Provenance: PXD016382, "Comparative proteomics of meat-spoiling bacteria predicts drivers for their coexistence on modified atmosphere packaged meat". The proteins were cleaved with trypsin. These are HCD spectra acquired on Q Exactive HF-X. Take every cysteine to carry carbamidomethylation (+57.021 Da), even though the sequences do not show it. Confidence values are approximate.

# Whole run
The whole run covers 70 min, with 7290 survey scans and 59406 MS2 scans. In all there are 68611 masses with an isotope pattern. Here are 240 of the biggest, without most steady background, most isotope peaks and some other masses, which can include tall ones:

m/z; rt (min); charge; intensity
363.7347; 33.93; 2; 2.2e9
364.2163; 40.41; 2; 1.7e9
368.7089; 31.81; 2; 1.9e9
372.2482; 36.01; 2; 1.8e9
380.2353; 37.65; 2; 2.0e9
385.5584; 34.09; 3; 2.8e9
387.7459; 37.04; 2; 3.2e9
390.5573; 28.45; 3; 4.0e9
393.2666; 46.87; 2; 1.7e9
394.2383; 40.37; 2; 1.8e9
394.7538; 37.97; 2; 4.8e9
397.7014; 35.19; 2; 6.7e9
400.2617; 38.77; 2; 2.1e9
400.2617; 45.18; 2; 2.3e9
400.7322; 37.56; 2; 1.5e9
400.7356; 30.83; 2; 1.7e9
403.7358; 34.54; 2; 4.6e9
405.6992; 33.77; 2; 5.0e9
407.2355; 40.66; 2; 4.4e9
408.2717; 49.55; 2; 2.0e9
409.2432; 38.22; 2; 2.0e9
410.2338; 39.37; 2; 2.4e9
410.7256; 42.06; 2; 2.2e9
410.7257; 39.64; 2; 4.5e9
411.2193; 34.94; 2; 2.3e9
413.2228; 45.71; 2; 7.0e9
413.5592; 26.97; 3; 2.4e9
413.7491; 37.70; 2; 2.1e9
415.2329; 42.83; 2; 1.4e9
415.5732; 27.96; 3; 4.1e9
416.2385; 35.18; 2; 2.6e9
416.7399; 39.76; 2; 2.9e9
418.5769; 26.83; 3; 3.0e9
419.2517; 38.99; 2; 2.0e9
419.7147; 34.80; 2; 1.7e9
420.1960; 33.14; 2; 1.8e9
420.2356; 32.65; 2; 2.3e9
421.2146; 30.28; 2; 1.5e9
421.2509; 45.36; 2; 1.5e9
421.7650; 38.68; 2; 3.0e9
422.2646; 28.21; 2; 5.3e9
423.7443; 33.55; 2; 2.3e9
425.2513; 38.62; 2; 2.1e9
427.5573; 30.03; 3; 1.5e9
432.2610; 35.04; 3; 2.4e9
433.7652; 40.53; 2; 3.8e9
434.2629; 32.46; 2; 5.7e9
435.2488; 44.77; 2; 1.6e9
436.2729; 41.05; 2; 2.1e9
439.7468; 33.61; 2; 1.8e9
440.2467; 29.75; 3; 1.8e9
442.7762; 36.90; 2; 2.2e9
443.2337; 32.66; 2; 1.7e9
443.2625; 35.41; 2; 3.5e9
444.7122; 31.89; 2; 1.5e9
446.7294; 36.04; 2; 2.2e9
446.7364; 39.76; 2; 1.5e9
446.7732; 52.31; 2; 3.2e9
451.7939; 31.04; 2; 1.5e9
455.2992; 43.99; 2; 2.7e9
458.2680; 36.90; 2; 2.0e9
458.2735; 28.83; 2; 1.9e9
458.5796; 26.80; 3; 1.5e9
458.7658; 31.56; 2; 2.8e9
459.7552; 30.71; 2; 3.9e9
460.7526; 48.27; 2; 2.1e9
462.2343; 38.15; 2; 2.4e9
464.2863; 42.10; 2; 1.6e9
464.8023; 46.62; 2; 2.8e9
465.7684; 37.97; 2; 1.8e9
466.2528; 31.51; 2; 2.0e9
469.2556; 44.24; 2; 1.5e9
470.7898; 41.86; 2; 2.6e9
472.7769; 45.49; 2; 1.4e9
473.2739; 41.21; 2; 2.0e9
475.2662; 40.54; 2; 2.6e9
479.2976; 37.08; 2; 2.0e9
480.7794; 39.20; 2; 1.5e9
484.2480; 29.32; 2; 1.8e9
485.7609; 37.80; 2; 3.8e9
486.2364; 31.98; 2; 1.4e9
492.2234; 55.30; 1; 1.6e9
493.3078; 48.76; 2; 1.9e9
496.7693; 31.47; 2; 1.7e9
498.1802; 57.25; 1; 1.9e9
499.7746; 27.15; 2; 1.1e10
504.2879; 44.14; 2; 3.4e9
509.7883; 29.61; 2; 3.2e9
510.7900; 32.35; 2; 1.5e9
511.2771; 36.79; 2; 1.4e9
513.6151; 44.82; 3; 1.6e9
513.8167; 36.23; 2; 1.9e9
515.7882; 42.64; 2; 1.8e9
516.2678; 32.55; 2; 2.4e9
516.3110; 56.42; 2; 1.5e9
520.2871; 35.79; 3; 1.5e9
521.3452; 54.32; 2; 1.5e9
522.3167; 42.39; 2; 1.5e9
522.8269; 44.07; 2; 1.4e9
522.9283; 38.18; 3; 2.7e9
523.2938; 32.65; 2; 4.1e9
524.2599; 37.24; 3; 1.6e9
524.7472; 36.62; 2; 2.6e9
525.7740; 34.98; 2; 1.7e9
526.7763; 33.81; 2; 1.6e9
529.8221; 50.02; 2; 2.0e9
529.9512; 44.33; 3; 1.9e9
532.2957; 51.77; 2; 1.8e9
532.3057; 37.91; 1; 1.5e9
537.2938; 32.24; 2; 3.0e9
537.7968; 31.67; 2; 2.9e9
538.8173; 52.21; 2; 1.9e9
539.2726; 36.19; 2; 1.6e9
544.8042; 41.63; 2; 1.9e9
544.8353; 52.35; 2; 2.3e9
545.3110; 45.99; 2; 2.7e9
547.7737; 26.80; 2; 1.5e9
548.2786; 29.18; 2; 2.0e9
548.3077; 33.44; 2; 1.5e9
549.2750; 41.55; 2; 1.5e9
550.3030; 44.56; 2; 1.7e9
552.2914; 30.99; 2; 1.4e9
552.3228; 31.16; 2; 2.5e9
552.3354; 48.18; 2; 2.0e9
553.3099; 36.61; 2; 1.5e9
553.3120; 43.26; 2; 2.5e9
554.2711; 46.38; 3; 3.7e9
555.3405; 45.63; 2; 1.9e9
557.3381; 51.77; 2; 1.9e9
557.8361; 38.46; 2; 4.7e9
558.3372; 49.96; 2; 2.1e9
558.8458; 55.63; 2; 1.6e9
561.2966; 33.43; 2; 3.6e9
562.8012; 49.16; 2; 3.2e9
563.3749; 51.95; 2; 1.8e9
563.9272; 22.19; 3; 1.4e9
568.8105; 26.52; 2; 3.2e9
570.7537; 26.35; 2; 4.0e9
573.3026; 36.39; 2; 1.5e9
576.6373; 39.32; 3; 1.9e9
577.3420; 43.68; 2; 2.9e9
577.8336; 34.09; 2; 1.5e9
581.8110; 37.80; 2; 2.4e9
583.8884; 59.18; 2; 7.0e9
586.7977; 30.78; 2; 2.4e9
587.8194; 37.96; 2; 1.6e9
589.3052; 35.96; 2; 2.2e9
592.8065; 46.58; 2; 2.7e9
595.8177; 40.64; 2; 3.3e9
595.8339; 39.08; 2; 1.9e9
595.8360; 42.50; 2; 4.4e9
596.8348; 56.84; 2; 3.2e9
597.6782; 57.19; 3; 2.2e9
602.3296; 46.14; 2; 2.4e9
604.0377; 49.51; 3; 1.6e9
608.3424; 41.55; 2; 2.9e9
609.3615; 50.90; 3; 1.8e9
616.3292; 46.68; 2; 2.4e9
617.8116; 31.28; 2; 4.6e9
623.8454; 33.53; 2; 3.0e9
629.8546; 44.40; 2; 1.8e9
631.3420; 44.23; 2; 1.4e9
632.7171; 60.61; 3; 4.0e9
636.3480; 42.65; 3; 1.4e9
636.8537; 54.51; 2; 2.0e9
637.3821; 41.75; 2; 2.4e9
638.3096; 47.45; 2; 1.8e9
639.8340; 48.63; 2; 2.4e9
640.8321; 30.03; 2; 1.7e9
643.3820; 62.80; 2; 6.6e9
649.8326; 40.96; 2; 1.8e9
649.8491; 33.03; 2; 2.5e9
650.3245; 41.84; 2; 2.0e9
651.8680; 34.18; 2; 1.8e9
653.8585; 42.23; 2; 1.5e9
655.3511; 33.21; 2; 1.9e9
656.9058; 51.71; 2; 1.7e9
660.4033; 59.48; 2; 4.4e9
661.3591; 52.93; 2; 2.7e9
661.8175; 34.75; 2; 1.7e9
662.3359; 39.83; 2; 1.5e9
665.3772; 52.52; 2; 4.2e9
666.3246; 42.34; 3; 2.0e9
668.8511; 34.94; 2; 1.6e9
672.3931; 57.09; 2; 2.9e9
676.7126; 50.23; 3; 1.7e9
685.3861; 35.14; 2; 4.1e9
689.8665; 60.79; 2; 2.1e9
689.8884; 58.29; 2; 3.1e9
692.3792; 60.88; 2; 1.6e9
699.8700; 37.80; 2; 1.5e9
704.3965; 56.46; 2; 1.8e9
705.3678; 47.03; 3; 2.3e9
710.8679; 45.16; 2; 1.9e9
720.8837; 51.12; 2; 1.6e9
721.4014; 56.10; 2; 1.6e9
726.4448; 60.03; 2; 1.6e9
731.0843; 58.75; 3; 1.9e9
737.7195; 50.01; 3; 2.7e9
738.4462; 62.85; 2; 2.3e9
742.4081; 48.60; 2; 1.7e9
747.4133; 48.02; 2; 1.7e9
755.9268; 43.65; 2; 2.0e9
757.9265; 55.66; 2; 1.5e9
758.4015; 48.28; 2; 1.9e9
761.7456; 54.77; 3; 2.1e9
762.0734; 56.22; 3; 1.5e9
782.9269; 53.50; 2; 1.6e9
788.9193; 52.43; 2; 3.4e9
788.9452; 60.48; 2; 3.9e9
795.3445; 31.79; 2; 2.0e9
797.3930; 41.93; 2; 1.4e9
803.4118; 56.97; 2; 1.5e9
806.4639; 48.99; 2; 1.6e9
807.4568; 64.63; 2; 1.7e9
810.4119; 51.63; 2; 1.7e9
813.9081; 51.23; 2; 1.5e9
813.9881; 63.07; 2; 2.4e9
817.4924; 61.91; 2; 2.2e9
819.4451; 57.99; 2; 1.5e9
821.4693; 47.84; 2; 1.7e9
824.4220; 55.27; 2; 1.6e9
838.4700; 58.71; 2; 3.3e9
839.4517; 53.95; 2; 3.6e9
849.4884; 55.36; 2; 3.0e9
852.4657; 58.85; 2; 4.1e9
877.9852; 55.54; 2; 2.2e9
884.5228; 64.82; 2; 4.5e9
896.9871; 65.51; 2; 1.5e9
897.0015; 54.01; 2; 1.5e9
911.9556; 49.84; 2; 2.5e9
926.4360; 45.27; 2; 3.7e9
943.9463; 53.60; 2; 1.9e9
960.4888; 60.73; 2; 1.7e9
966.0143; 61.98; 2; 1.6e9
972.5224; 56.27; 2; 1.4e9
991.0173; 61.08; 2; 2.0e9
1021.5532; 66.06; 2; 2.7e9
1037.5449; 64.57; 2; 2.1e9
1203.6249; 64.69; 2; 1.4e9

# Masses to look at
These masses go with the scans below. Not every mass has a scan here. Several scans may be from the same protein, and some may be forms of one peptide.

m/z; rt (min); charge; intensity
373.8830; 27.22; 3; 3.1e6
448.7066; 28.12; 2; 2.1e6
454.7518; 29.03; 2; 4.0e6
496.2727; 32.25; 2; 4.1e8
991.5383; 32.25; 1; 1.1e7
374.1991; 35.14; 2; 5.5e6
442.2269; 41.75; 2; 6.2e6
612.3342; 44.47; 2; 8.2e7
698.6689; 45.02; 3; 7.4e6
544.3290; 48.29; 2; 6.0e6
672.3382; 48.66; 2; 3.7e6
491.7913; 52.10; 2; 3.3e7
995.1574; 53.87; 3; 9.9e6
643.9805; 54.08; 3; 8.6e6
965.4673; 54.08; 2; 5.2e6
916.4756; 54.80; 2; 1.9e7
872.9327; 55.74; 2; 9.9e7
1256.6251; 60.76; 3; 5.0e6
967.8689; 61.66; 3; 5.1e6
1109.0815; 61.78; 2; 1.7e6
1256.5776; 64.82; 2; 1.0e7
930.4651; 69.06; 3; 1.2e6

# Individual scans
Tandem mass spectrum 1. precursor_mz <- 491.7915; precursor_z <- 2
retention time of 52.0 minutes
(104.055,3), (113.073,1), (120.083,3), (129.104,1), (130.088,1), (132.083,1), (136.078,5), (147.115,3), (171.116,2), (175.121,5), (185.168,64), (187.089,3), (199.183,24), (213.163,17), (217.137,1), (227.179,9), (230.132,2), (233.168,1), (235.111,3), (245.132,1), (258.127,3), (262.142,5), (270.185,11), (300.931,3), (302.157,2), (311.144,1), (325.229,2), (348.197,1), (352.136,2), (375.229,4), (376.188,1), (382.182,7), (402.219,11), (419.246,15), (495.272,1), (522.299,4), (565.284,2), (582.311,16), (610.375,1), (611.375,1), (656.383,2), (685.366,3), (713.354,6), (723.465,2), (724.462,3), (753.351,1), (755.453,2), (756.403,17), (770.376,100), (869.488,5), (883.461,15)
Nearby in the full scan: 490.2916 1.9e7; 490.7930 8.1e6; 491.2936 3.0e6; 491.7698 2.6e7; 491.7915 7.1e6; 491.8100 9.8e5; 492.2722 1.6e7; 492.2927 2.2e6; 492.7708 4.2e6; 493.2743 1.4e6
Fragment matches: 147.115 y1 +K, 262.142 y2 +D, 375.229 y3 +I, 522.299 y4 +F, 685.366 y5 +Y, 756.403 y6 +A, 869.488 y7 +L, 227.179 b2 +LL, 129.104 y1-H2O, 130.088 y1-NH3, 199.183 a2, 348.197 int LAY, 382.182 int AYF, 120.083 immonium F, 136.078 immonium Y
Suggested sequence: LLAYFIDK
Conf.: 0.99
From: glutaminase (pdxT, A0A1D2L149)
Likely interfering peptide: VLGMYPFR, charge 2, m/z 491.77; its peaks: 175.121 y1, 213.163 b2, 270.185 b3, 419.246 y3, 582.311 y4, 713.354 y5, 770.376 y6, 883.461 y7

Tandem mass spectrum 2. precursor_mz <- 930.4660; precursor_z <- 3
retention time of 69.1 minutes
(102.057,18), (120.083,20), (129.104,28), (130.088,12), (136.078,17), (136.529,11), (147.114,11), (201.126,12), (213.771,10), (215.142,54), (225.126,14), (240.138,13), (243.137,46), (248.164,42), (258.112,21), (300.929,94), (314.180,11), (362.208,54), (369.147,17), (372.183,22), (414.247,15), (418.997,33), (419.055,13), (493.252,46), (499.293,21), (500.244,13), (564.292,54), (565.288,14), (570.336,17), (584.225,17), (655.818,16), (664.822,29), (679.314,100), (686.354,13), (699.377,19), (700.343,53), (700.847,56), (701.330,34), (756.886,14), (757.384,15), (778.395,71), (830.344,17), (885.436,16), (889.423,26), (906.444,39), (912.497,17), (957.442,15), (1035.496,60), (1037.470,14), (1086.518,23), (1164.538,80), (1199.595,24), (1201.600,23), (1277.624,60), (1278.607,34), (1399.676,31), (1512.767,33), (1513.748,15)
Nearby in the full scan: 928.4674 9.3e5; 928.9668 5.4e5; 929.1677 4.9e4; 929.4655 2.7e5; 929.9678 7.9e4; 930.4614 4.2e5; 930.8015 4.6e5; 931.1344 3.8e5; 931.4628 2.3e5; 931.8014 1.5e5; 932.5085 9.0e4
Fragment matches: 147.114 y1 +K, 248.164 y2 +T, 362.208 y3 +N, 493.252 y4 +M, 564.292 y5 +A, 679.314 y6 +D, 778.395 y7 +V, 906.444 y8 +Q, 1035.496 y9 +E, 1164.538 y10 +E, 1277.624 y11 +L, 243.137 b2 +EI, 372.183 b3 +E, 830.344 b7, 1086.518 b9 +KQ, 1199.595 b10 +I, 664.822 b11 2+ +E, 1399.676 b12 +A, 700.343 b12 2+, 1512.767 b13 +I, 756.886 b13 2+, 129.104 y1-H2O, 130.088 y1-NH3, 889.423 y8-NH3, 225.126 b2-H2O, 584.225 b5-H2O, 655.818 b11-H2O 2+, 102.057 a1, 215.142 a2, 258.112 int EQ, 499.293 int EKQI, 500.244 int LEEQ, 700.847 b12 2+ isotope, 757.384 b13 2+ isotope
Suggested sequence: EIEDDVEKQIEAILEEQVDAMNTK
Conf.: 0.99
From: Adapter protein MecA (mecA, A0A1D2L7U5)

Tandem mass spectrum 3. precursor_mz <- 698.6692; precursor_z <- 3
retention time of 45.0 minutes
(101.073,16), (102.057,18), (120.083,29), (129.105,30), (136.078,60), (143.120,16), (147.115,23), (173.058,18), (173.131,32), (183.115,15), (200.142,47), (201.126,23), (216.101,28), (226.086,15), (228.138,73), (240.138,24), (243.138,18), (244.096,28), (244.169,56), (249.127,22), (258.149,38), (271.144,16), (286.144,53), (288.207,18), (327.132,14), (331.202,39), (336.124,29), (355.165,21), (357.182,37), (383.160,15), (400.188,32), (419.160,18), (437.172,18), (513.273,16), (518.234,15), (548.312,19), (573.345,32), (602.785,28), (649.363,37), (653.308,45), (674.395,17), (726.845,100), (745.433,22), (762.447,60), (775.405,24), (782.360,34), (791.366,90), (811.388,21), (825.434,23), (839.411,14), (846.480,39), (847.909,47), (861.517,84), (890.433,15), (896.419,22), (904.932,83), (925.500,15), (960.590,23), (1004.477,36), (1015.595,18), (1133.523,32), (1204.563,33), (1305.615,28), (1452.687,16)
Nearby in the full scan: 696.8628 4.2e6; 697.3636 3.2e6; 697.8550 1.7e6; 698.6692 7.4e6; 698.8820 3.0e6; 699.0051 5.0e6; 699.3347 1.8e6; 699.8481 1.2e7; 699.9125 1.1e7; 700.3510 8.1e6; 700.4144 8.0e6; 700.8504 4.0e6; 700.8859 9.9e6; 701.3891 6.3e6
Fragment matches: 147.115 y1 +K, 244.169 y2 +P, 331.202 y3 +S, 573.345 y5 +NK, 775.405 y7 +SD, 1004.477 y9 +ND, 1133.523 y10 +E, 602.785 y11 2+ +A, 1305.615 y12 +T, 653.308 y12 2+, 1452.687 y13 +F, 726.845 y13 2+, 791.366 y14 2+ +E, 847.909 y15 2+ +L, 904.932 y16 2+ +N, 173.058 b2 +DG, 286.144 b3 +I, 400.188 b4 +N, 513.273 b5 +L, 890.433 b8 +EFT, 1204.563 b11 +AEN, 129.105 y1-H2O, 782.360 y14-H2O 2+, 896.419 y16-NH3 2+, 383.160 b4-NH3, 258.149 a3, 200.142 int IN-CO, 216.101 int EN-CO, 226.086 int EN-H2O, 228.138 int IN, 243.138 int LE, 244.096 int EN, 249.127 int FT, 357.182 int NLE, 102.057 immonium E, 120.083 immonium F
Suggested sequence: DGINLEFTAENDSDNKSPK
Conf.: 0.99
From: Adapter protein MecA (mecA, A0A1D2L7U5)
Likely interfering peptide: YGDTVVLTASVGSK, charge 2, m/z 698.88; its peaks: 336.124 b3, 437.172 b4, 548.312 y6, 649.363 y7, 762.447 y8, 861.517 y9, 960.590 y10

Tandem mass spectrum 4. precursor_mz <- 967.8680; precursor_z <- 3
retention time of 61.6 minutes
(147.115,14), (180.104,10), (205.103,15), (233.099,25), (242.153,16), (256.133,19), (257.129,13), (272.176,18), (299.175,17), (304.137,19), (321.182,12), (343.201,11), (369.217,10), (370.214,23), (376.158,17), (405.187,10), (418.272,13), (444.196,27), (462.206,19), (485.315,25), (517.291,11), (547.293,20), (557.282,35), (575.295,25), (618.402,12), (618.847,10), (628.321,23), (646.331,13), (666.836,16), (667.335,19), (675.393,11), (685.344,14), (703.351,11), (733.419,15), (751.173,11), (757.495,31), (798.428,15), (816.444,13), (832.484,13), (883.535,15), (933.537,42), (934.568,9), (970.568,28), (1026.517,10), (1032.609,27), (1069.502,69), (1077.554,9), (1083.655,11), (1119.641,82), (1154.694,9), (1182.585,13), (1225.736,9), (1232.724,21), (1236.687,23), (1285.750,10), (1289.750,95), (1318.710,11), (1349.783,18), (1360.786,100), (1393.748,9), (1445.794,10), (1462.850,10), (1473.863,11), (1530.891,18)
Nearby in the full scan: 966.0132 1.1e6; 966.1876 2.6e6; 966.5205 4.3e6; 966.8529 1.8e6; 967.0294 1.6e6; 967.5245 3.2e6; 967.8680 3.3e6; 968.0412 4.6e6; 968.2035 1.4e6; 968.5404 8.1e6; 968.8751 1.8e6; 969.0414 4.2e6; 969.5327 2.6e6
Fragment matches: 147.115 y1 +K, 1069.502 y9, 1182.585 y10 +L, 1393.748 y25 2+, 299.175 b3 +NAI, 370.214 b4 +A, 517.291 b5 +F, 1236.687 b12, 618.847 b12 2+, 1349.783 b13 +I, 675.393 b13 2+, 1462.850 b14 +I
Suggested sequence: NAIAFIATHSPIIIQQLPSESVYEMK isolated at M+1
Conf.: 0.85
Runners-up: another sequence or form 0.15
From: Endonuclease GajA/Old nuclease/RecF-like AAA domain-containing protein (CNY62_01350, A0A1D2LT89)

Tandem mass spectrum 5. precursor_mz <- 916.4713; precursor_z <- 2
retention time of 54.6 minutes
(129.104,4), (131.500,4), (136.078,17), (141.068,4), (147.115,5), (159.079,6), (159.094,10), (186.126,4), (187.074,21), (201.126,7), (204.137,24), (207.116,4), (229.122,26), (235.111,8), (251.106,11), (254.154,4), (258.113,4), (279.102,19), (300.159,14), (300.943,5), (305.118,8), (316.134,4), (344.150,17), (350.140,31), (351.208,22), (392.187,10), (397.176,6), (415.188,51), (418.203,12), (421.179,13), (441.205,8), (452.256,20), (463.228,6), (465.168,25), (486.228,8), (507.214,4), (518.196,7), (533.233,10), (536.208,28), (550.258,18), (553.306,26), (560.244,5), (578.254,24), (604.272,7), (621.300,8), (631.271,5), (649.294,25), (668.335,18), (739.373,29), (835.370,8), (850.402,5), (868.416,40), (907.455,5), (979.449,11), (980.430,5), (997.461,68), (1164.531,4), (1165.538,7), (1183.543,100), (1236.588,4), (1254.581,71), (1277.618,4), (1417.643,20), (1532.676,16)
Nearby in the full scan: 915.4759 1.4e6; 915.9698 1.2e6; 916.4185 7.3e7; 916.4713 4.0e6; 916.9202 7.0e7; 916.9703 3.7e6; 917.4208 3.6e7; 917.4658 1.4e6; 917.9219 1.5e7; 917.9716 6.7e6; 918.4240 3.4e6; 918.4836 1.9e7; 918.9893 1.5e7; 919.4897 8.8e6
Fragment matches: 147.115 y1 +K, 1164.531 y10, 1277.618 y11 +L, 907.455 precursor-H2O 2+
Suggested sequence: QIEAILEEQVDAMNTK
Conf.: 0.35
Runners-up: another sequence or form 0.65
From: Adapter protein MecA (mecA, A0A1D2L7U5), if the peptide is right

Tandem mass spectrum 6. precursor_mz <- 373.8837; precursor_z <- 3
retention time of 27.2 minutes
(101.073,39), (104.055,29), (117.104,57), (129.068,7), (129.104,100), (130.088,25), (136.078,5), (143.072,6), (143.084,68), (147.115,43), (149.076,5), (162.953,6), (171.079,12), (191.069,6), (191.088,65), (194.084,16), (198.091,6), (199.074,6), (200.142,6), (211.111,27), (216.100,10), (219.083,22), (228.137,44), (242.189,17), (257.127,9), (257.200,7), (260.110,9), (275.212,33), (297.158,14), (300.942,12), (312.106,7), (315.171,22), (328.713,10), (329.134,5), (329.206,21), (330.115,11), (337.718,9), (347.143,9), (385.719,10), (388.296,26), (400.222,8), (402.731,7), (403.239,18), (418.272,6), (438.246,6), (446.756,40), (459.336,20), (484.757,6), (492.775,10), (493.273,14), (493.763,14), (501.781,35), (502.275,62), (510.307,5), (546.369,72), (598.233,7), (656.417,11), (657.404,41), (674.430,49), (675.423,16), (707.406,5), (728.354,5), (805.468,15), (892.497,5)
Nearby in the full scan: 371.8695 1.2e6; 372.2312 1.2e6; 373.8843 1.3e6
Fragment matches: 147.115 y1 +K, 275.212 y2 +K, 388.296 y3 +L, 459.336 y4 +A, 546.369 y5 +S, 674.430 y6 +Q, 337.718 y6 2+, 805.468 y7 +M, 403.239 y7 2+, 892.497 y8 +S, 446.756 y8 2+, 228.137 b2 +VQ, 315.171 b3 +S, 129.104 y1-H2O, 130.088 y1-NH3, 257.200 y2-H2O, 656.417 y6-H2O, 657.404 y6-NH3, 328.713 y6-H2O 2+, 329.206 y6-NH3 2+, 438.246 y8-NH3 2+, 501.781 y9-H2O 2+, 502.275 y9-NH3 2+, 211.111 b2-NH3, 297.158 b3-H2O, 200.142 a2, 191.088 int SM-CO, 198.091 int QS-H2O, 216.100 int QS, 219.083 int SM, 242.189 int LK, 260.110 int MQ, 329.134 int QSM-H2O, 347.143 int QSM, 400.222 int QSAL, 101.073 immonium Q, 104.055 immonium M
Suggested sequence: VQSMQSALKK
Conf.: 0.99
From: Component of the preprotein translocase (yajC, A0A291BVQ8)

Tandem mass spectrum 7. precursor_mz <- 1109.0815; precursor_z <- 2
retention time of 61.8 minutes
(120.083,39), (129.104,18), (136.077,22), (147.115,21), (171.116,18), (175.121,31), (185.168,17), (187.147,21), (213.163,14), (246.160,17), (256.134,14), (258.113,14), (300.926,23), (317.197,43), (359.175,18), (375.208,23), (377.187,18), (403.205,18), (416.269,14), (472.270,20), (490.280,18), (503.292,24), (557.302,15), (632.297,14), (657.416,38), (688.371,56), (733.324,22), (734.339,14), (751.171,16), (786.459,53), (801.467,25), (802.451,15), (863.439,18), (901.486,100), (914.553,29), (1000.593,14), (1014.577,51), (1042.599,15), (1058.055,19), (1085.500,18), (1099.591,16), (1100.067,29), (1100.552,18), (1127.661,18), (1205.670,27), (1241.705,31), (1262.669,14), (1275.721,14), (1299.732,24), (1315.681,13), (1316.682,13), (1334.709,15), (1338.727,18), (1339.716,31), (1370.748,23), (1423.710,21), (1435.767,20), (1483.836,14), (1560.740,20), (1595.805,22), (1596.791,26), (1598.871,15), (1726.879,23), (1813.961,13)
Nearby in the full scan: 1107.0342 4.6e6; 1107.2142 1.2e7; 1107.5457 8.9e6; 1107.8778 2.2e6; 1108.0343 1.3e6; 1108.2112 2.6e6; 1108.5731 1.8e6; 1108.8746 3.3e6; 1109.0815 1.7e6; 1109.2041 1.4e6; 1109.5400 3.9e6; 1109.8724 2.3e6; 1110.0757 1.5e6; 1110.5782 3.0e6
Fragment matches: 175.121 y1 +R, 416.269 y3 +LQ, 657.416 y5 +QI, 786.459 y6 +E, 901.486 y7 +D, 1014.577 y8 +I, 213.163 b2 +VL, 1316.682 b12, 1560.740 b14 +DE, 185.168 a2, 1100.067 precursor-H2O 2+, 120.083 immonium F
Suggested sequence: VLPNM(ox)DPSSFVIDEQILQR
Conf.: 0.90
From: Thymidylate synthase (CKN69_07260, A0A5F0MFU5, Carnobacterium divergens)

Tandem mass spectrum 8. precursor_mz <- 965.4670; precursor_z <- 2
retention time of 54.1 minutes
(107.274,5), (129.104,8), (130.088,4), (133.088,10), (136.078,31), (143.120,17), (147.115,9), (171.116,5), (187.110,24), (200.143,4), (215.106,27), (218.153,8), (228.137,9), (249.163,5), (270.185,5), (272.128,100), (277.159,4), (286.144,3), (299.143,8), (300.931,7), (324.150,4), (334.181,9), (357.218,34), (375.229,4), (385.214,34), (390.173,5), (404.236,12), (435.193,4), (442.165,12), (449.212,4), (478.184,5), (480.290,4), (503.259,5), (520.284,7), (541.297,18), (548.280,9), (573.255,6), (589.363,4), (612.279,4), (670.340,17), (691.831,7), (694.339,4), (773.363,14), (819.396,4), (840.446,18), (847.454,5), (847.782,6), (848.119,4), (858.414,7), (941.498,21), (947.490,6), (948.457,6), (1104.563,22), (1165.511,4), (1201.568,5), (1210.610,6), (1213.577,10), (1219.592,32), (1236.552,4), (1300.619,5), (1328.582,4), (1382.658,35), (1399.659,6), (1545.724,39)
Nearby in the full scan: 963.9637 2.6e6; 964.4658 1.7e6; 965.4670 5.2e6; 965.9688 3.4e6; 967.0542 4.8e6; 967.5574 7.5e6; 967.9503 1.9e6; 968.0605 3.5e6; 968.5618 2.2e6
Fragment matches: 147.115 y1 +K, 218.153 y2 +A, 404.236 y3 +W, 541.297 y4 +H, 670.340 y5 +E, 840.446 y7 +GI, 941.498 y8 +T, 1104.563 y9 +Y, 1219.592 y10 +D, 1382.658 y11 +Y, 691.831 y11 2+, 1545.724 y12 +Y, 773.363 y12 2+, 858.414 y14 2+ +GI, 215.106 b2 +DV, 272.128 b3 +G, 385.214 b4 +I, 548.280 b5 +Y, 129.104 y1-H2O, 130.088 y1-NH3, 200.143 y2-H2O, 187.110 a2, 357.218 a4, 520.284 a5, 143.120 int GI-CO, 171.116 int GI, 249.163 int IY-CO, 270.185 int VGI, 277.159 int IY, 324.150 int HW, 334.181 int GIY, 442.165 int YYD, 136.078 immonium Y
Suggested sequence: DVGIYYDYTGIEHWAK
Conf.: 0.99
From: ribonuclease H (CNY62_00415, A0A1D2LYM6)

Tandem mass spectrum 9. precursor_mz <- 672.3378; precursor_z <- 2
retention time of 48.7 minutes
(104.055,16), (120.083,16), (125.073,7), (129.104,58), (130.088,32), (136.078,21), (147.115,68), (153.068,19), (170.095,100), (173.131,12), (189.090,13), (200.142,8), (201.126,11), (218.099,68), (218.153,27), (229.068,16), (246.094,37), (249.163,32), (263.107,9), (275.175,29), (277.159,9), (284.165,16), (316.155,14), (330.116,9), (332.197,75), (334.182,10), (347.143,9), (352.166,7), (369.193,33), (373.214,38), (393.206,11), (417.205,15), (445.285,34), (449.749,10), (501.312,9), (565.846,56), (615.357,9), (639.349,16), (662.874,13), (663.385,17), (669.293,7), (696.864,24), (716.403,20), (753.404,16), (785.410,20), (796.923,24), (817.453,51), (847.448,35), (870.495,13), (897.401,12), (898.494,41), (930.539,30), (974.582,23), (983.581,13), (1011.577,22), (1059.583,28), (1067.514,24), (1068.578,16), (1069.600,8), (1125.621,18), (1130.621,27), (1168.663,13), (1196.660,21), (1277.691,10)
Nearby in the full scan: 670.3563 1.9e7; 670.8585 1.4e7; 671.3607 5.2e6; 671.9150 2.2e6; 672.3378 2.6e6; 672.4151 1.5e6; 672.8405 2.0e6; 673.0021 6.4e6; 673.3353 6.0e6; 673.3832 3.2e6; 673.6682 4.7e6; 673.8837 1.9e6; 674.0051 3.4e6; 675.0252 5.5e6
Fragment matches: 669.293 y5, 897.401 y7 +ID, 1067.514 y9 +GI, 277.159 b2 +YI, 334.182 b3 +G, 249.163 a2, 136.078 immonium Y
Suggested sequence: YIGIIDYDSER
Conf.: 0.90
From: Endonuclease GajA/Old nuclease/RecF-like AAA domain-containing protein (CNY62_01350, A0A1D2LT89)

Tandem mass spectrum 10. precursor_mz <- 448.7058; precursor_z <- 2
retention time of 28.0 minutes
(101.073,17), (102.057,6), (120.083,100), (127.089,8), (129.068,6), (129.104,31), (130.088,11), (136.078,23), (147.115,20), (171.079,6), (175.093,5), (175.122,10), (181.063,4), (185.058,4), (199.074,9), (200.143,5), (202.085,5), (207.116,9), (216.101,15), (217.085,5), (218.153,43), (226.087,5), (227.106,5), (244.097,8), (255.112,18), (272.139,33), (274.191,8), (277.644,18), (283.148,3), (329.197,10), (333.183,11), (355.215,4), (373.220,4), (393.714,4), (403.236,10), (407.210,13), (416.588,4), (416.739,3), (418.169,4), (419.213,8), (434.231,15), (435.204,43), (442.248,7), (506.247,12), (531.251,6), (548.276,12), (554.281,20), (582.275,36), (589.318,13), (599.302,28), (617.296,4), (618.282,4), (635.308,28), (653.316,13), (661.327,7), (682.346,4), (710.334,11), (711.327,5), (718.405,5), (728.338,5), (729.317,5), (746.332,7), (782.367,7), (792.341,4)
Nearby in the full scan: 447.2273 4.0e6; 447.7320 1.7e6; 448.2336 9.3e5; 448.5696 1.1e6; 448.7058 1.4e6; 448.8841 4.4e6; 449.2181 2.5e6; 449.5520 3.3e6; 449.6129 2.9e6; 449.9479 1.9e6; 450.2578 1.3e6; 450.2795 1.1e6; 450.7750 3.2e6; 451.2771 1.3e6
Fragment matches: 175.122 y1 +R, 419.213 y3 +PM(ox), 506.247 y4 +S, 653.316 y5 +F, 782.367 y6 +E, 244.097 b2 +NE, 355.215 y3-CH4SO, 442.248 y4-CH4SO, 589.318 y5-CH4SO, 635.308 y5-H2O, 226.087 b2-H2O, 216.101 a2, 102.057 immonium E, 120.083 immonium F
Suggested sequence: NEFSPM(ox)R
Conf.: 0.95
From: ribonuclease H (CNY62_00415, A0A1D2LYM6)
Likely interfering peptide: DRYFQSNTDAK, charge 3, m/z 448.88; its peaks: 147.115 y1, 218.153 y2, 272.139 b2, 333.183 y3, 434.231 y4, 435.204 b3, 548.276 y5, 582.275 b4, 710.334 b5

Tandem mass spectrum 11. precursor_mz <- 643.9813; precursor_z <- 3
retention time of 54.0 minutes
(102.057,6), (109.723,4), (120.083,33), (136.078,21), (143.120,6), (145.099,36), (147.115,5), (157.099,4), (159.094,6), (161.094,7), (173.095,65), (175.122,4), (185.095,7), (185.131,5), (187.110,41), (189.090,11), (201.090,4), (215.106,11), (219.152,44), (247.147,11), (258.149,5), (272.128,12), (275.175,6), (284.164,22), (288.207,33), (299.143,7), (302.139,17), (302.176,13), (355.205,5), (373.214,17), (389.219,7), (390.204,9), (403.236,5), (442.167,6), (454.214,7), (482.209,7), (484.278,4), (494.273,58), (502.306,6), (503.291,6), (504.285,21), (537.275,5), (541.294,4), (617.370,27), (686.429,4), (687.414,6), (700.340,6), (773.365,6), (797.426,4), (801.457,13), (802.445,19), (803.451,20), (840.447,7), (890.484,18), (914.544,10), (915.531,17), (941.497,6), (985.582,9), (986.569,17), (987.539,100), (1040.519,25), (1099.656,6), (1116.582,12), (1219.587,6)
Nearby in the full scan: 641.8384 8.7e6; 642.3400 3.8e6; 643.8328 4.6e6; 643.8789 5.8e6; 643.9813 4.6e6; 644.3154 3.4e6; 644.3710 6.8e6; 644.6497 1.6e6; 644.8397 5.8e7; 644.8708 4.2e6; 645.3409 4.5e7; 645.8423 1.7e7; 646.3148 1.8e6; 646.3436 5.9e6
Same neutral mass as scan 8, at another charge and at about the same time. Shared peaks include that scan's b2, b3, y1, y4, y7, y8, y10 and y12 2+.
Fragment matches: 147.115 y1 +K, 541.294 y4 +HWA, 840.447 y7 +GIE, 941.497 y8 +T, 1219.587 y10 +DY, 773.365 y12 2+ +YY, 215.106 b2 +DV, 272.128 b3 +G, 187.110 a2, 102.057 immonium E, 136.078 immonium Y, 159.094 immonium W
Suggested sequence: DVGIYYDYTGIEHWAK
Conf.: 0.90
From: ribonuclease H (CNY62_00415, A0A1D2LYM6)
Likely interfering peptide: TAEPSWLTDLR, charge 2, m/z 644.84; its peaks: 173.095 b2, 175.122 y1, 288.207 y2, 302.139 b3, 403.236 y3, 504.285 y4, 617.370 y5, 803.451 y6, 890.484 y7, 987.539 y8, 1116.582 y9

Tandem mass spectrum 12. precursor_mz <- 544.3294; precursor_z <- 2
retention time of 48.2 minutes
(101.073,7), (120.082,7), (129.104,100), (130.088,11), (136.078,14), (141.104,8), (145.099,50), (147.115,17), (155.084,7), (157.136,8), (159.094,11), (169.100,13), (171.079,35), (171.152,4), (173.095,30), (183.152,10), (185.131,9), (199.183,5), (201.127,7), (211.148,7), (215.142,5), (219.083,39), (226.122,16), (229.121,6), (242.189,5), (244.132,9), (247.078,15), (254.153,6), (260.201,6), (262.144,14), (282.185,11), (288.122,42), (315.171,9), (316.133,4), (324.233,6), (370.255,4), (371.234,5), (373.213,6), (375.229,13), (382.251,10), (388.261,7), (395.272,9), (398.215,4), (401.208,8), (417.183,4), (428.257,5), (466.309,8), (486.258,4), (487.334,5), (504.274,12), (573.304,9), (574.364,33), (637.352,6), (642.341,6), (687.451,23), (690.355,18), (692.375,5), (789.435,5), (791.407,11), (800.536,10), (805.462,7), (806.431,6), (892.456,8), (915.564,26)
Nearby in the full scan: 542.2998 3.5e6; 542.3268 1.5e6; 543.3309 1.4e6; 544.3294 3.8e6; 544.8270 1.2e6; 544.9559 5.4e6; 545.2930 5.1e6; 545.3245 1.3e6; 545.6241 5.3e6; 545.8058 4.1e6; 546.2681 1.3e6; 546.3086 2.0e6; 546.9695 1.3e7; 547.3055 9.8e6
Fragment matches: 147.115 y1 +K, 260.201 y2 +I, 388.261 y3 +Q, 487.334 y4 +V, 574.364 y5 +S, 687.451 y6 +I, 800.536 y7 +L, 915.564 y8 +D, 173.095 b2 +TA, 288.122 b3 +D, 401.208 b4 +L, 129.104 y1-H2O, 130.088 y1-NH3, 242.189 y2-H2O, 371.234 y3-NH3, 155.084 b2-H2O, 145.099 a2, 373.213 a4, 315.171 int SVQ, 428.257 int ISVQ, 101.073 immonium Q
Suggested sequence: TADLISVQIK
Conf.: 0.99
From: Predicted membrane protein (BTBSAS_100024, A0A1D2LZA2)
Likely interfering peptide: DMIKPGVTTWEIDK, charge 3, m/z 544.96; its peaks: 247.078 b2, 262.144 y2, 375.229 y3, 504.274 y4, 642.341 b6, 690.355 y5, 791.407 y6, 892.456 y7

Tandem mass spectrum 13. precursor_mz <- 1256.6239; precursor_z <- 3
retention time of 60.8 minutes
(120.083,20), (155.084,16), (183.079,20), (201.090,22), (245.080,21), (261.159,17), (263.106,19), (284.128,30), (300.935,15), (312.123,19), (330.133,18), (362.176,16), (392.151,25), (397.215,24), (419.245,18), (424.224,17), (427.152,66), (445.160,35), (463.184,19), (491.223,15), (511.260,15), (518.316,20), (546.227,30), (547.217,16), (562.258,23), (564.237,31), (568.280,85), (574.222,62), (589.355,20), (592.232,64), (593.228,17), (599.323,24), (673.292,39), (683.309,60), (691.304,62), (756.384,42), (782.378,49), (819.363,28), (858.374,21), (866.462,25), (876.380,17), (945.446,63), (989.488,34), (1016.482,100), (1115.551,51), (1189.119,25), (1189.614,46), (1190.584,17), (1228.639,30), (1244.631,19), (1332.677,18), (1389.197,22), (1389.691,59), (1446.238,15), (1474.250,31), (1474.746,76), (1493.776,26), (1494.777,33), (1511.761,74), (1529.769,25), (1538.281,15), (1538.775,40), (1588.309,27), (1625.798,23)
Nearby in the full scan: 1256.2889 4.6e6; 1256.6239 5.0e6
Fragment matches: 261.159 y2 +NK, 424.224 y3 +Y, 511.260 y4 +S, 568.280 y5 +G, 683.309 y6 +D, 782.378 y7 +V, 945.446 y8 +Y, 1016.482 y9 +A, 1115.551 y10 +V, 1228.639 y11 +L, 1511.761 y14 +PGE, 756.384 y14 2+, 1189.614 y22 2+, 1332.677 y25 2+ +SAQ, 1389.691 y26 2+ +N, 1446.238 y27 2+ +I, 1474.746 y28 2+ +G, 1538.775 y29 2+ +Q, 1588.309 y30 2+ +V, 201.090 b2 +EA, 330.133 b3 +E, 445.160 b4 +D, 592.232 b5 +F, 691.304 b6 +V, 819.363 b7 +Q, 876.380 b8 +G, 1244.631 y23-H2O 2+, 1529.769 y29-H2O 2+, 183.079 b2-H2O, 312.123 b3-H2O, 427.152 b4-H2O, 574.222 b5-H2O, 673.292 b6-H2O, 858.374 b8-H2O, 564.237 a5, 155.084 int PG, 245.080 int ED, 263.106 int DF, 284.128 int PGE, 362.176 int DFV, 392.151 int EDF, 397.215 int PGEL, 419.245 int PAHI, 491.223 int EDFV, 518.316 int PAHIV, 589.355 int PAHIVA, 120.083 immonium F
Suggested sequence: EAEDFVQGINSAQPAHIVAYN(deam)PGELVAYVDGSYNK isolated at M+1
Conf.: 0.60
Runners-up: EAEDFVQGIN(deam)SAQPAHIVAYNPGELVAYVDGSYNK isolated at M+1 0.15; EAEDFVQGINSAQ(deam)PAHIVAYNPGELVAYVDGSYNK isolated at M+1 0.15
From: ribonuclease H (CNY62_00415, A0A1D2LYM6)

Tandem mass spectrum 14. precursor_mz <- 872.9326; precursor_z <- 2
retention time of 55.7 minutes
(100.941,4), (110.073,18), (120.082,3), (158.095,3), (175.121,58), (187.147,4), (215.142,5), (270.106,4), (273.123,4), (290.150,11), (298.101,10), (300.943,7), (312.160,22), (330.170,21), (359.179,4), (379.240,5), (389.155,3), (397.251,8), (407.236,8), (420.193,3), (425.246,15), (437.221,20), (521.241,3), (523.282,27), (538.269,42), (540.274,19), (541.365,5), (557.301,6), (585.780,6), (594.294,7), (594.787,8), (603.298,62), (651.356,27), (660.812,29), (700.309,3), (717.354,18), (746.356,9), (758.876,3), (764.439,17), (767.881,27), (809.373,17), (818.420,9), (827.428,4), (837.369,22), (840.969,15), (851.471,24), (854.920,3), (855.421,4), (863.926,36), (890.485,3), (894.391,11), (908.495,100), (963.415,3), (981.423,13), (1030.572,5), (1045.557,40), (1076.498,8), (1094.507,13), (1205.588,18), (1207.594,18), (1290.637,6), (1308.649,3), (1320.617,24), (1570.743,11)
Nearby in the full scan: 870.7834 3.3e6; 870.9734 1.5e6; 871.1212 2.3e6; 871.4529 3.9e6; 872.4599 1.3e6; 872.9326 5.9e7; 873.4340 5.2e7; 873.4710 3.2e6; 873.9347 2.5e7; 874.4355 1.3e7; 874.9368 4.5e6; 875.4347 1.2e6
Fragment matches: 175.121 y1 +R, 290.150 y2 +D, 437.221 y3 +F, 538.269 y4 +T, 651.356 y5 +L, 764.439 y6 +L, 851.471 y7 +S, 908.495 y8 +G, 1045.557 y9 +H, 523.282 y9 2+, 1205.588 y10 +C, 603.298 y10 2+, 1320.617 y11 +D, 660.812 y11 2+, 717.354 y12 2+ +L, 767.881 y13 2+ +T, 312.160 b3 +(pyro)-QVT, 425.246 b4 +L, 540.274 b5 +D, 700.309 b6 +C, 837.369 b7 +H, 894.391 b8 +G, 981.423 b9 +S, 1094.507 b10 +L, 1207.594 b11 +L, 1308.649 b12 +T, 1570.743 b14 +FD, 158.095 y1-NH3, 273.123 y2-NH3, 420.193 y3-NH3, 521.241 y4-NH3, 890.485 y8-H2O, 594.294 y10-H2O 2+, 594.787 y10-NH3 2+, 758.876 y13-H2O 2+, 407.236 b4-H2O, 963.415 b9-H2O, 1076.498 b10-H2O, 1290.637 b12-H2O, 397.251 a4, 809.373 a7, 863.926 precursor-H2O 2+, 187.147 int TL-CO, 215.142 int TL, 270.106 int CH-CO, 298.101 int CH, 330.170 int TLD, 389.155 int LDC, 110.073 immonium H, 120.082 immonium F
Suggested sequence: (pyro)-QVTLDCHGSLLTFDR
Conf.: 0.99
From: Component of the preprotein translocase (yajC, A0A291BVQ8)

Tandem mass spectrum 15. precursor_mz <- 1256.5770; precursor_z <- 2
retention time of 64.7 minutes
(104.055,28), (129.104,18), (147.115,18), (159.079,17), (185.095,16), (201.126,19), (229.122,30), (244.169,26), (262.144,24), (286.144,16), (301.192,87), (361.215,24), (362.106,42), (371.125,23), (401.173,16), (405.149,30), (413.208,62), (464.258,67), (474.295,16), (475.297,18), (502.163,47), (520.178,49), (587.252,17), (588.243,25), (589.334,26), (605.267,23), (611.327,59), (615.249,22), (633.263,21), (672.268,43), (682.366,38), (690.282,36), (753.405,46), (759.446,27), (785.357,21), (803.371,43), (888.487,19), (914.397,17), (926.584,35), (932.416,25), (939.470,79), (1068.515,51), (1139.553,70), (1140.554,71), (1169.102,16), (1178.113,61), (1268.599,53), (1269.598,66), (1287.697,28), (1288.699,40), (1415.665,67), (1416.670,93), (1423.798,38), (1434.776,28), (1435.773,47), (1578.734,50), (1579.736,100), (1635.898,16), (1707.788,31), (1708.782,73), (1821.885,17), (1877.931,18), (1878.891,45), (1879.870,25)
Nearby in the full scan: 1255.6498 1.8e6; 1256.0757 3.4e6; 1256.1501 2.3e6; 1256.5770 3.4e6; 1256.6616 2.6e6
Fragment matches: 147.115 y1 +K, 244.169 y2 +P, 301.192 y3 +G, 464.258 y4 +Y, 611.327 y5 +F, 682.366 y6 +A, 753.405 y7 +A, 939.470 y9 +GE, 1068.515 y10 +E, 1139.553 y11 +A, 1268.599 y12 +E, 129.104 y1-H2O, 104.055 immonium M, 1140.554 y11 isotope, 1269.598 y12 isotope
Suggested sequence: AM(ox)DDLKLDYYEAEGEAAFYGPK
Conf.: 0.90
From: Threonine--tRNA ligase (thrS, A0AB35FYD6, Leuconostoc gelidum)
Likely interfering peptide: GVPSLDGSYTVFGQTIEGLDIVDK, charge 2, m/z 1255.65; its peaks: 262.144 y2, 361.215 y3, 474.295 y4, 1287.697 y12, 1434.776 y13

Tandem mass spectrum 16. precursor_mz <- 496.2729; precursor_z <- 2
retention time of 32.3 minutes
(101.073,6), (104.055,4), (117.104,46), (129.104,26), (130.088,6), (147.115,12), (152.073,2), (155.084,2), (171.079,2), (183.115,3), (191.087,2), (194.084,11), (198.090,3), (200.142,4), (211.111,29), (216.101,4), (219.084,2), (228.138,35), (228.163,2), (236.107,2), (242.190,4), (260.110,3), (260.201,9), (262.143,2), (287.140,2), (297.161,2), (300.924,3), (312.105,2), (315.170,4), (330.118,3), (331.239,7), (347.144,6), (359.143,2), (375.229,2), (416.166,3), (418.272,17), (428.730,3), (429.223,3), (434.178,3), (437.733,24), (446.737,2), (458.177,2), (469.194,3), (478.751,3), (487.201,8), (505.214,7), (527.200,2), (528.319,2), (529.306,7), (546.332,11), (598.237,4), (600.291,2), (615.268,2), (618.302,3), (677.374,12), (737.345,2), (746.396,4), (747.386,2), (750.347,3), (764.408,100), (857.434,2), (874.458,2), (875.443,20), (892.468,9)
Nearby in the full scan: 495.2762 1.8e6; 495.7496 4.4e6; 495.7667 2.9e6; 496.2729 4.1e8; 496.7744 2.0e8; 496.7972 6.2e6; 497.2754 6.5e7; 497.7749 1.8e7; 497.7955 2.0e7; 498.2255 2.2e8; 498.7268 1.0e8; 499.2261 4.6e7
Against scan 6, this peptide measures about 128.10 Da lighter. Recurring here: scan 6's b2, b3 and y1. Moved by the same mass: that scan's y3 to 260.201 (y2 here), y4 to 331.239 (y3 here), y5 to 418.272 (y4 here), y6 to 546.332 (y5 here), y7 to 677.374 (y6 here).
Fragment matches: 147.115 y1 +K, 260.201 y2 +L, 331.239 y3 +A, 418.272 y4 +S, 546.332 y5 +Q, 677.374 y6 +M, 764.408 y7 +S, 892.468 y8 +Q, 446.737 y8 2+, 228.138 b2 +VQ, 315.170 b3 +S, 129.104 y1-H2O, 130.088 y1-NH3, 242.190 y2-H2O, 528.319 y5-H2O, 529.306 y5-NH3, 746.396 y7-H2O, 747.386 y7-NH3, 874.458 y8-H2O, 875.443 y8-NH3, 437.733 y8-H2O 2+, 211.111 b2-NH3, 297.161 b3-H2O, 200.142 a2, 191.087 int SM-CO, 198.090 int QS-H2O, 216.101 int QS, 219.084 int SM, 260.110 int MQ, 287.140 int QSA, 347.144 int QSM, 434.178 int SMQS, 101.073 immonium Q, 104.055 immonium M
Suggested sequence: VQSMQSALK
Conf.: 0.99
From: Component of the preprotein translocase (yajC, A0A291BVQ8)

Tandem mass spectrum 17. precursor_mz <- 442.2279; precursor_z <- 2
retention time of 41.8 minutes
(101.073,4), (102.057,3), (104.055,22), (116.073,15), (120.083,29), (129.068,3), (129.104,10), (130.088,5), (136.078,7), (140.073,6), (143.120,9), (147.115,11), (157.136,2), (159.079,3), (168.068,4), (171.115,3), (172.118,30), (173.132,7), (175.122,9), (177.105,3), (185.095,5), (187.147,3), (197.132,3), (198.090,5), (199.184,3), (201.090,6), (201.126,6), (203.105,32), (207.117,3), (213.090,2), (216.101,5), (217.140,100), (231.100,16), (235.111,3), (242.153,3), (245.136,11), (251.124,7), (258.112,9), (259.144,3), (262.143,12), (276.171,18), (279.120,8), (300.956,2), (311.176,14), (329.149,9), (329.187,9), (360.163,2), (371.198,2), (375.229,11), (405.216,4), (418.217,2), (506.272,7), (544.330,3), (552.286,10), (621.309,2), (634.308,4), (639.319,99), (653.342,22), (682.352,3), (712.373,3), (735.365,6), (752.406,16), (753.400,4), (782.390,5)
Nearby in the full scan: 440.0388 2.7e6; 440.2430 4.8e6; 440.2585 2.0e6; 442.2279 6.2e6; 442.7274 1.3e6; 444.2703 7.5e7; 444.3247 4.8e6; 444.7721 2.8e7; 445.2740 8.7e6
Fragment matches: 175.122 y1 +R, 276.171 y2 +T, 405.216 y3 +E, 552.286 y4 +F, 639.319 y5 +S, 752.406 y6 +I, 245.136 b2 +MI, 259.144 y2-NH3, 621.309 y5-H2O, 217.140 a2, 173.132 int IS-CO, 201.126 int IS, 207.117 int SF-CO, 235.111 int SF, 102.057 immonium E, 104.055 immonium M, 120.083 immonium F
Suggested sequence: MISFETR
Conf.: 0.99
From: Endonuclease GajA/Old nuclease/RecF-like AAA domain-containing protein (CNY62_01350, A0A1D2LT89)
Likely interfering peptide: TEFMLDK, charge 2, m/z 442.22; its peaks: 147.115 y1, 231.100 b2, 262.143 y2, 375.229 y3, 506.272 y4, 653.342 y5, 782.390 y6

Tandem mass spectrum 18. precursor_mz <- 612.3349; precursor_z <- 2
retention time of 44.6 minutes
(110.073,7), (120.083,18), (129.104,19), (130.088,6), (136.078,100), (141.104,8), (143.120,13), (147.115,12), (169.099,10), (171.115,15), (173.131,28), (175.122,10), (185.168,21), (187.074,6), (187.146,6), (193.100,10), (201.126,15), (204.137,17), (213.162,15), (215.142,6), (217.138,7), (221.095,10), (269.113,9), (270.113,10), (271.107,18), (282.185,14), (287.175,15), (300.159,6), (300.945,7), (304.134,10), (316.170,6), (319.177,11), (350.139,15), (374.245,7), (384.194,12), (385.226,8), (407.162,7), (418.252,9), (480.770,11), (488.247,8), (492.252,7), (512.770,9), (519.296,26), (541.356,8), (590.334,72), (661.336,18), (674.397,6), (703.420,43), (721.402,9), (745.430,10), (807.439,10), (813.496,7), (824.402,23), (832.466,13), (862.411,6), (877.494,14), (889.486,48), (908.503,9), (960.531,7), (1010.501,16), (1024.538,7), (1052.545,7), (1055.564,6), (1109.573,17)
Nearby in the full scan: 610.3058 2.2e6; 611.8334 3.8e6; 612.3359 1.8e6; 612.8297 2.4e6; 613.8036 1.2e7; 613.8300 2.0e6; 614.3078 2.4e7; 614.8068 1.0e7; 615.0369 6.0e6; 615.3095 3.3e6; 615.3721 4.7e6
Fragment matches: 175.122 y1 +R, 319.177 y3 +SG, 418.252 y4 +V, 519.296 y5 +T, 590.334 y6 +A, 703.420 y7 +I, 832.466 y8 +E, 889.486 y9 +G, 1052.545 y10 +Y, 1109.573 y11 +G, 171.115 b2 +LG, 316.170 b3-H2O, 143.120 a2, 187.074 int GE, 193.100 int GY-CO, 221.095 int GY, 300.159 int GEI, 350.139 int YGE, 407.162 int GYGE, 136.078 immonium Y
Suggested sequence: LGYGEIATVSGR isolated at M+1
Conf.: 0.90
From: 2,3-bisphosphoglycerate-independent phosphoglycerate mutase (pgm, A0A2X0R8V4)
Likely interfering peptide: SIM(ox)GVM(ox)SLGIGK, charge 2, m/z 612.83; its peaks: 147.115 y1, 201.126 b2, 204.137 y2, 374.245 y4, 721.402 y7, 877.494 y9, 1024.538 y10

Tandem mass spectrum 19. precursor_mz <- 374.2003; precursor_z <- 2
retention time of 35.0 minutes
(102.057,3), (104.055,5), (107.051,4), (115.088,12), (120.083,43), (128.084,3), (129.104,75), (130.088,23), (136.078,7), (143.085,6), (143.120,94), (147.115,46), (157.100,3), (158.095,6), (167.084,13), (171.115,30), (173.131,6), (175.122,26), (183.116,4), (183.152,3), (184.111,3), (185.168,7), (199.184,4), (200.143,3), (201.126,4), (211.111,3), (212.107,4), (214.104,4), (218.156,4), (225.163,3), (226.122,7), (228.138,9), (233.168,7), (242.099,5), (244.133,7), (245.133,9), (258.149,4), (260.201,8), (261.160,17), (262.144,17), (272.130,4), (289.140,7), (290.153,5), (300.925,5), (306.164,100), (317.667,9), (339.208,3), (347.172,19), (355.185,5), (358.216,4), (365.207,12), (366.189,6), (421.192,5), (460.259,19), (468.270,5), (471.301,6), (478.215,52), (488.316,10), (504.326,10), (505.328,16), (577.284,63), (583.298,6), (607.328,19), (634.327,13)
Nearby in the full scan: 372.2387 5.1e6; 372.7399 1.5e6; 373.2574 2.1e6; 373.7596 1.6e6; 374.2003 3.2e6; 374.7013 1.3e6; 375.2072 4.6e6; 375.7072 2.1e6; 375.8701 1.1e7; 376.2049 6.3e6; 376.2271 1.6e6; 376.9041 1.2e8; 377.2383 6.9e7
Fragment matches: 175.122 y1 +R, 306.164 y2 +M, 421.192 y3 +D, 478.215 y4 +G, 577.284 y5 +V, 171.115 b2 +GL, 158.095 y1-NH3, 143.120 a2, 129.104 int VG-CO, 157.100 int VG, 272.130 int VGD, 104.055 immonium M
Suggested sequence: GLVGDMR
Conf.: 0.85
Runners-up: another sequence or form 0.15
From: Predicted membrane protein (BTBSAS_100024, A0A1D2LZA2)

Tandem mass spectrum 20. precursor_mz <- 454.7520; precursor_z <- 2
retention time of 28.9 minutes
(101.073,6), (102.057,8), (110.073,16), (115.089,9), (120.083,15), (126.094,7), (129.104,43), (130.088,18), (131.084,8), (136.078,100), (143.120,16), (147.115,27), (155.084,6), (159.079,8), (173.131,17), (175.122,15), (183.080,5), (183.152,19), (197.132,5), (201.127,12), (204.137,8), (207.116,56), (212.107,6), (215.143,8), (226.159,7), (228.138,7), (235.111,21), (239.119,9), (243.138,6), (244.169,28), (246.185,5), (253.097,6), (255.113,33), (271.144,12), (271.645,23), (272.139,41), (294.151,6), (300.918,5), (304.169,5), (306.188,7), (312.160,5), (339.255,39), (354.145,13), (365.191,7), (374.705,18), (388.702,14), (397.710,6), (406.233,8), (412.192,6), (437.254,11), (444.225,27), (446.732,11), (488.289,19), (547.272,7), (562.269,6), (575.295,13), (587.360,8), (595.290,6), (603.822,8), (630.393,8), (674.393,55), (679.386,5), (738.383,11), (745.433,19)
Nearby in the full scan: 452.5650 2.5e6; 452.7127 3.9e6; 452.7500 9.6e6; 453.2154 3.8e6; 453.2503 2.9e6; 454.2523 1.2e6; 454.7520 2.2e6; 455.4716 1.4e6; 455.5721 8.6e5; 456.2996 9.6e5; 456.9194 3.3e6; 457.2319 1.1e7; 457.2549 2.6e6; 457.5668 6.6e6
Fragment matches: 147.115 y1 +K, 246.185 y2 +V, 488.289 y5 +GNA, 587.360 y6 +V, 674.393 y7 +S, 745.433 y8 +A, 235.111 b2 +YA, 129.104 y1-H2O, 130.088 y1-NH3, 207.116 a2, 294.151 a3, 271.144 int VGN, 136.078 immonium Y
Suggested sequence: YASVGNAVK
Conf.: 0.99
From: glutaminase (pdxT, A0A1D2L149)

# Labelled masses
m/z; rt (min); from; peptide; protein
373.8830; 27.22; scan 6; VQSMQSALKK; yajC
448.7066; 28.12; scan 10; NEFSPM(ox)R; ribonuclease H (A0A1D2LYM6)
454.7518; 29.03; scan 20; YASVGNAVK; pdxT
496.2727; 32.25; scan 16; VQSMQSALK; yajC
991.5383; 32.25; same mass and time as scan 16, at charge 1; VQSMQSALK; yajC
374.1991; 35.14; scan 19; GLVGDMR; Predicted membrane protein (A0A1D2LZA2)
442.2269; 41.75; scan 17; MISFETR; Endonuclease GajA/Old nuclease/RecF-like AAA domain-containing protein (A0A1D2LT89)
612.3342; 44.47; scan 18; LGYGEIATVSGR isolated at M+1; pgm
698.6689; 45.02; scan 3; DGINLEFTAENDSDNKSPK; mecA
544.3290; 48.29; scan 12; TADLISVQIK; Predicted membrane protein (A0A1D2LZA2)
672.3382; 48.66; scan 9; YIGIIDYDSER; Endonuclease GajA/Old nuclease/RecF-like AAA domain-containing protein (A0A1D2LT89)
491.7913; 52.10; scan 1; LLAYFIDK; pdxT
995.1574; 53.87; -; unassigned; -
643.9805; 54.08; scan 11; DVGIYYDYTGIEHWAK; ribonuclease H (A0A1D2LYM6)
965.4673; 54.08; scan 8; DVGIYYDYTGIEHWAK; ribonuclease H (A0A1D2LYM6)
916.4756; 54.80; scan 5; QIEAILEEQVDAMNTK (only a guess); mecA, if the peptide is right
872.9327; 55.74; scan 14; (pyro)-QVTLDCHGSLLTFDR; yajC
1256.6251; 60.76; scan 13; EAEDFVQGINSAQPAHIVAYN(deam)PGELVAYVDGSYNK isolated at M+1 (uncertain); ribonuclease H (A0A1D2LYM6)
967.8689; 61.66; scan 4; NAIAFIATHSPIIIQQLPSESVYEMK isolated at M+1; Endonuclease GajA/Old nuclease/RecF-like AAA domain-containing protein (A0A1D2LT89)
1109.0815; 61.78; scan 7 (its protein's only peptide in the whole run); VLPNM(ox)DPSSFVIDEQILQR; Thymidylate synthase (A0A5F0MFU5) (rests on one peptide)
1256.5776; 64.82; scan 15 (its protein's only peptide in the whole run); AM(ox)DDLKLDYYEAEGEAAFYGPK; thrS (rests on one peptide)
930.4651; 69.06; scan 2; EIEDDVEKQIEAILEEQVDAMNTK; mecA

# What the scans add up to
- Scans 1 and 20: 2 peptides of glutaminase (pdxT, A0A1D2L149). These scans cover residues 135-143 and 175-182 of its 189 residues.
- Scans 2 and 3: 2 peptides of Adapter protein MecA (mecA, A0A1D2L7U5). These scans cover residues 83-125 of its 226 residues. Scan 5 may belong here too.
- Scans 4, 9 and 17: 3 peptides of Endonuclease GajA/Old nuclease/RecF-like AAA domain-containing protein (CNY62_01350, A0A1D2LT89). These scans cover residues 1-7, 243-253 and 390-415 of its 490 residues.
- Scans 6, 14 and 16: 3 peptides of Component of the preprotein translocase (yajC, A0A291BVQ8). These scans cover residues 29-38 and 59-73 of its 96 residues.
- Scans 8, 10, 11 and 13: 3 peptides of ribonuclease H (CNY62_00415, A0A1D2LYM6). These scans cover residues 44-78, 105-111 and 133-148 of its 200 residues.
- Scans 12 and 19: 2 peptides of Predicted membrane protein (BTBSAS_100024, A0A1D2LZA2). These scans cover residues 97-106 and 167-173 of its 239 residues.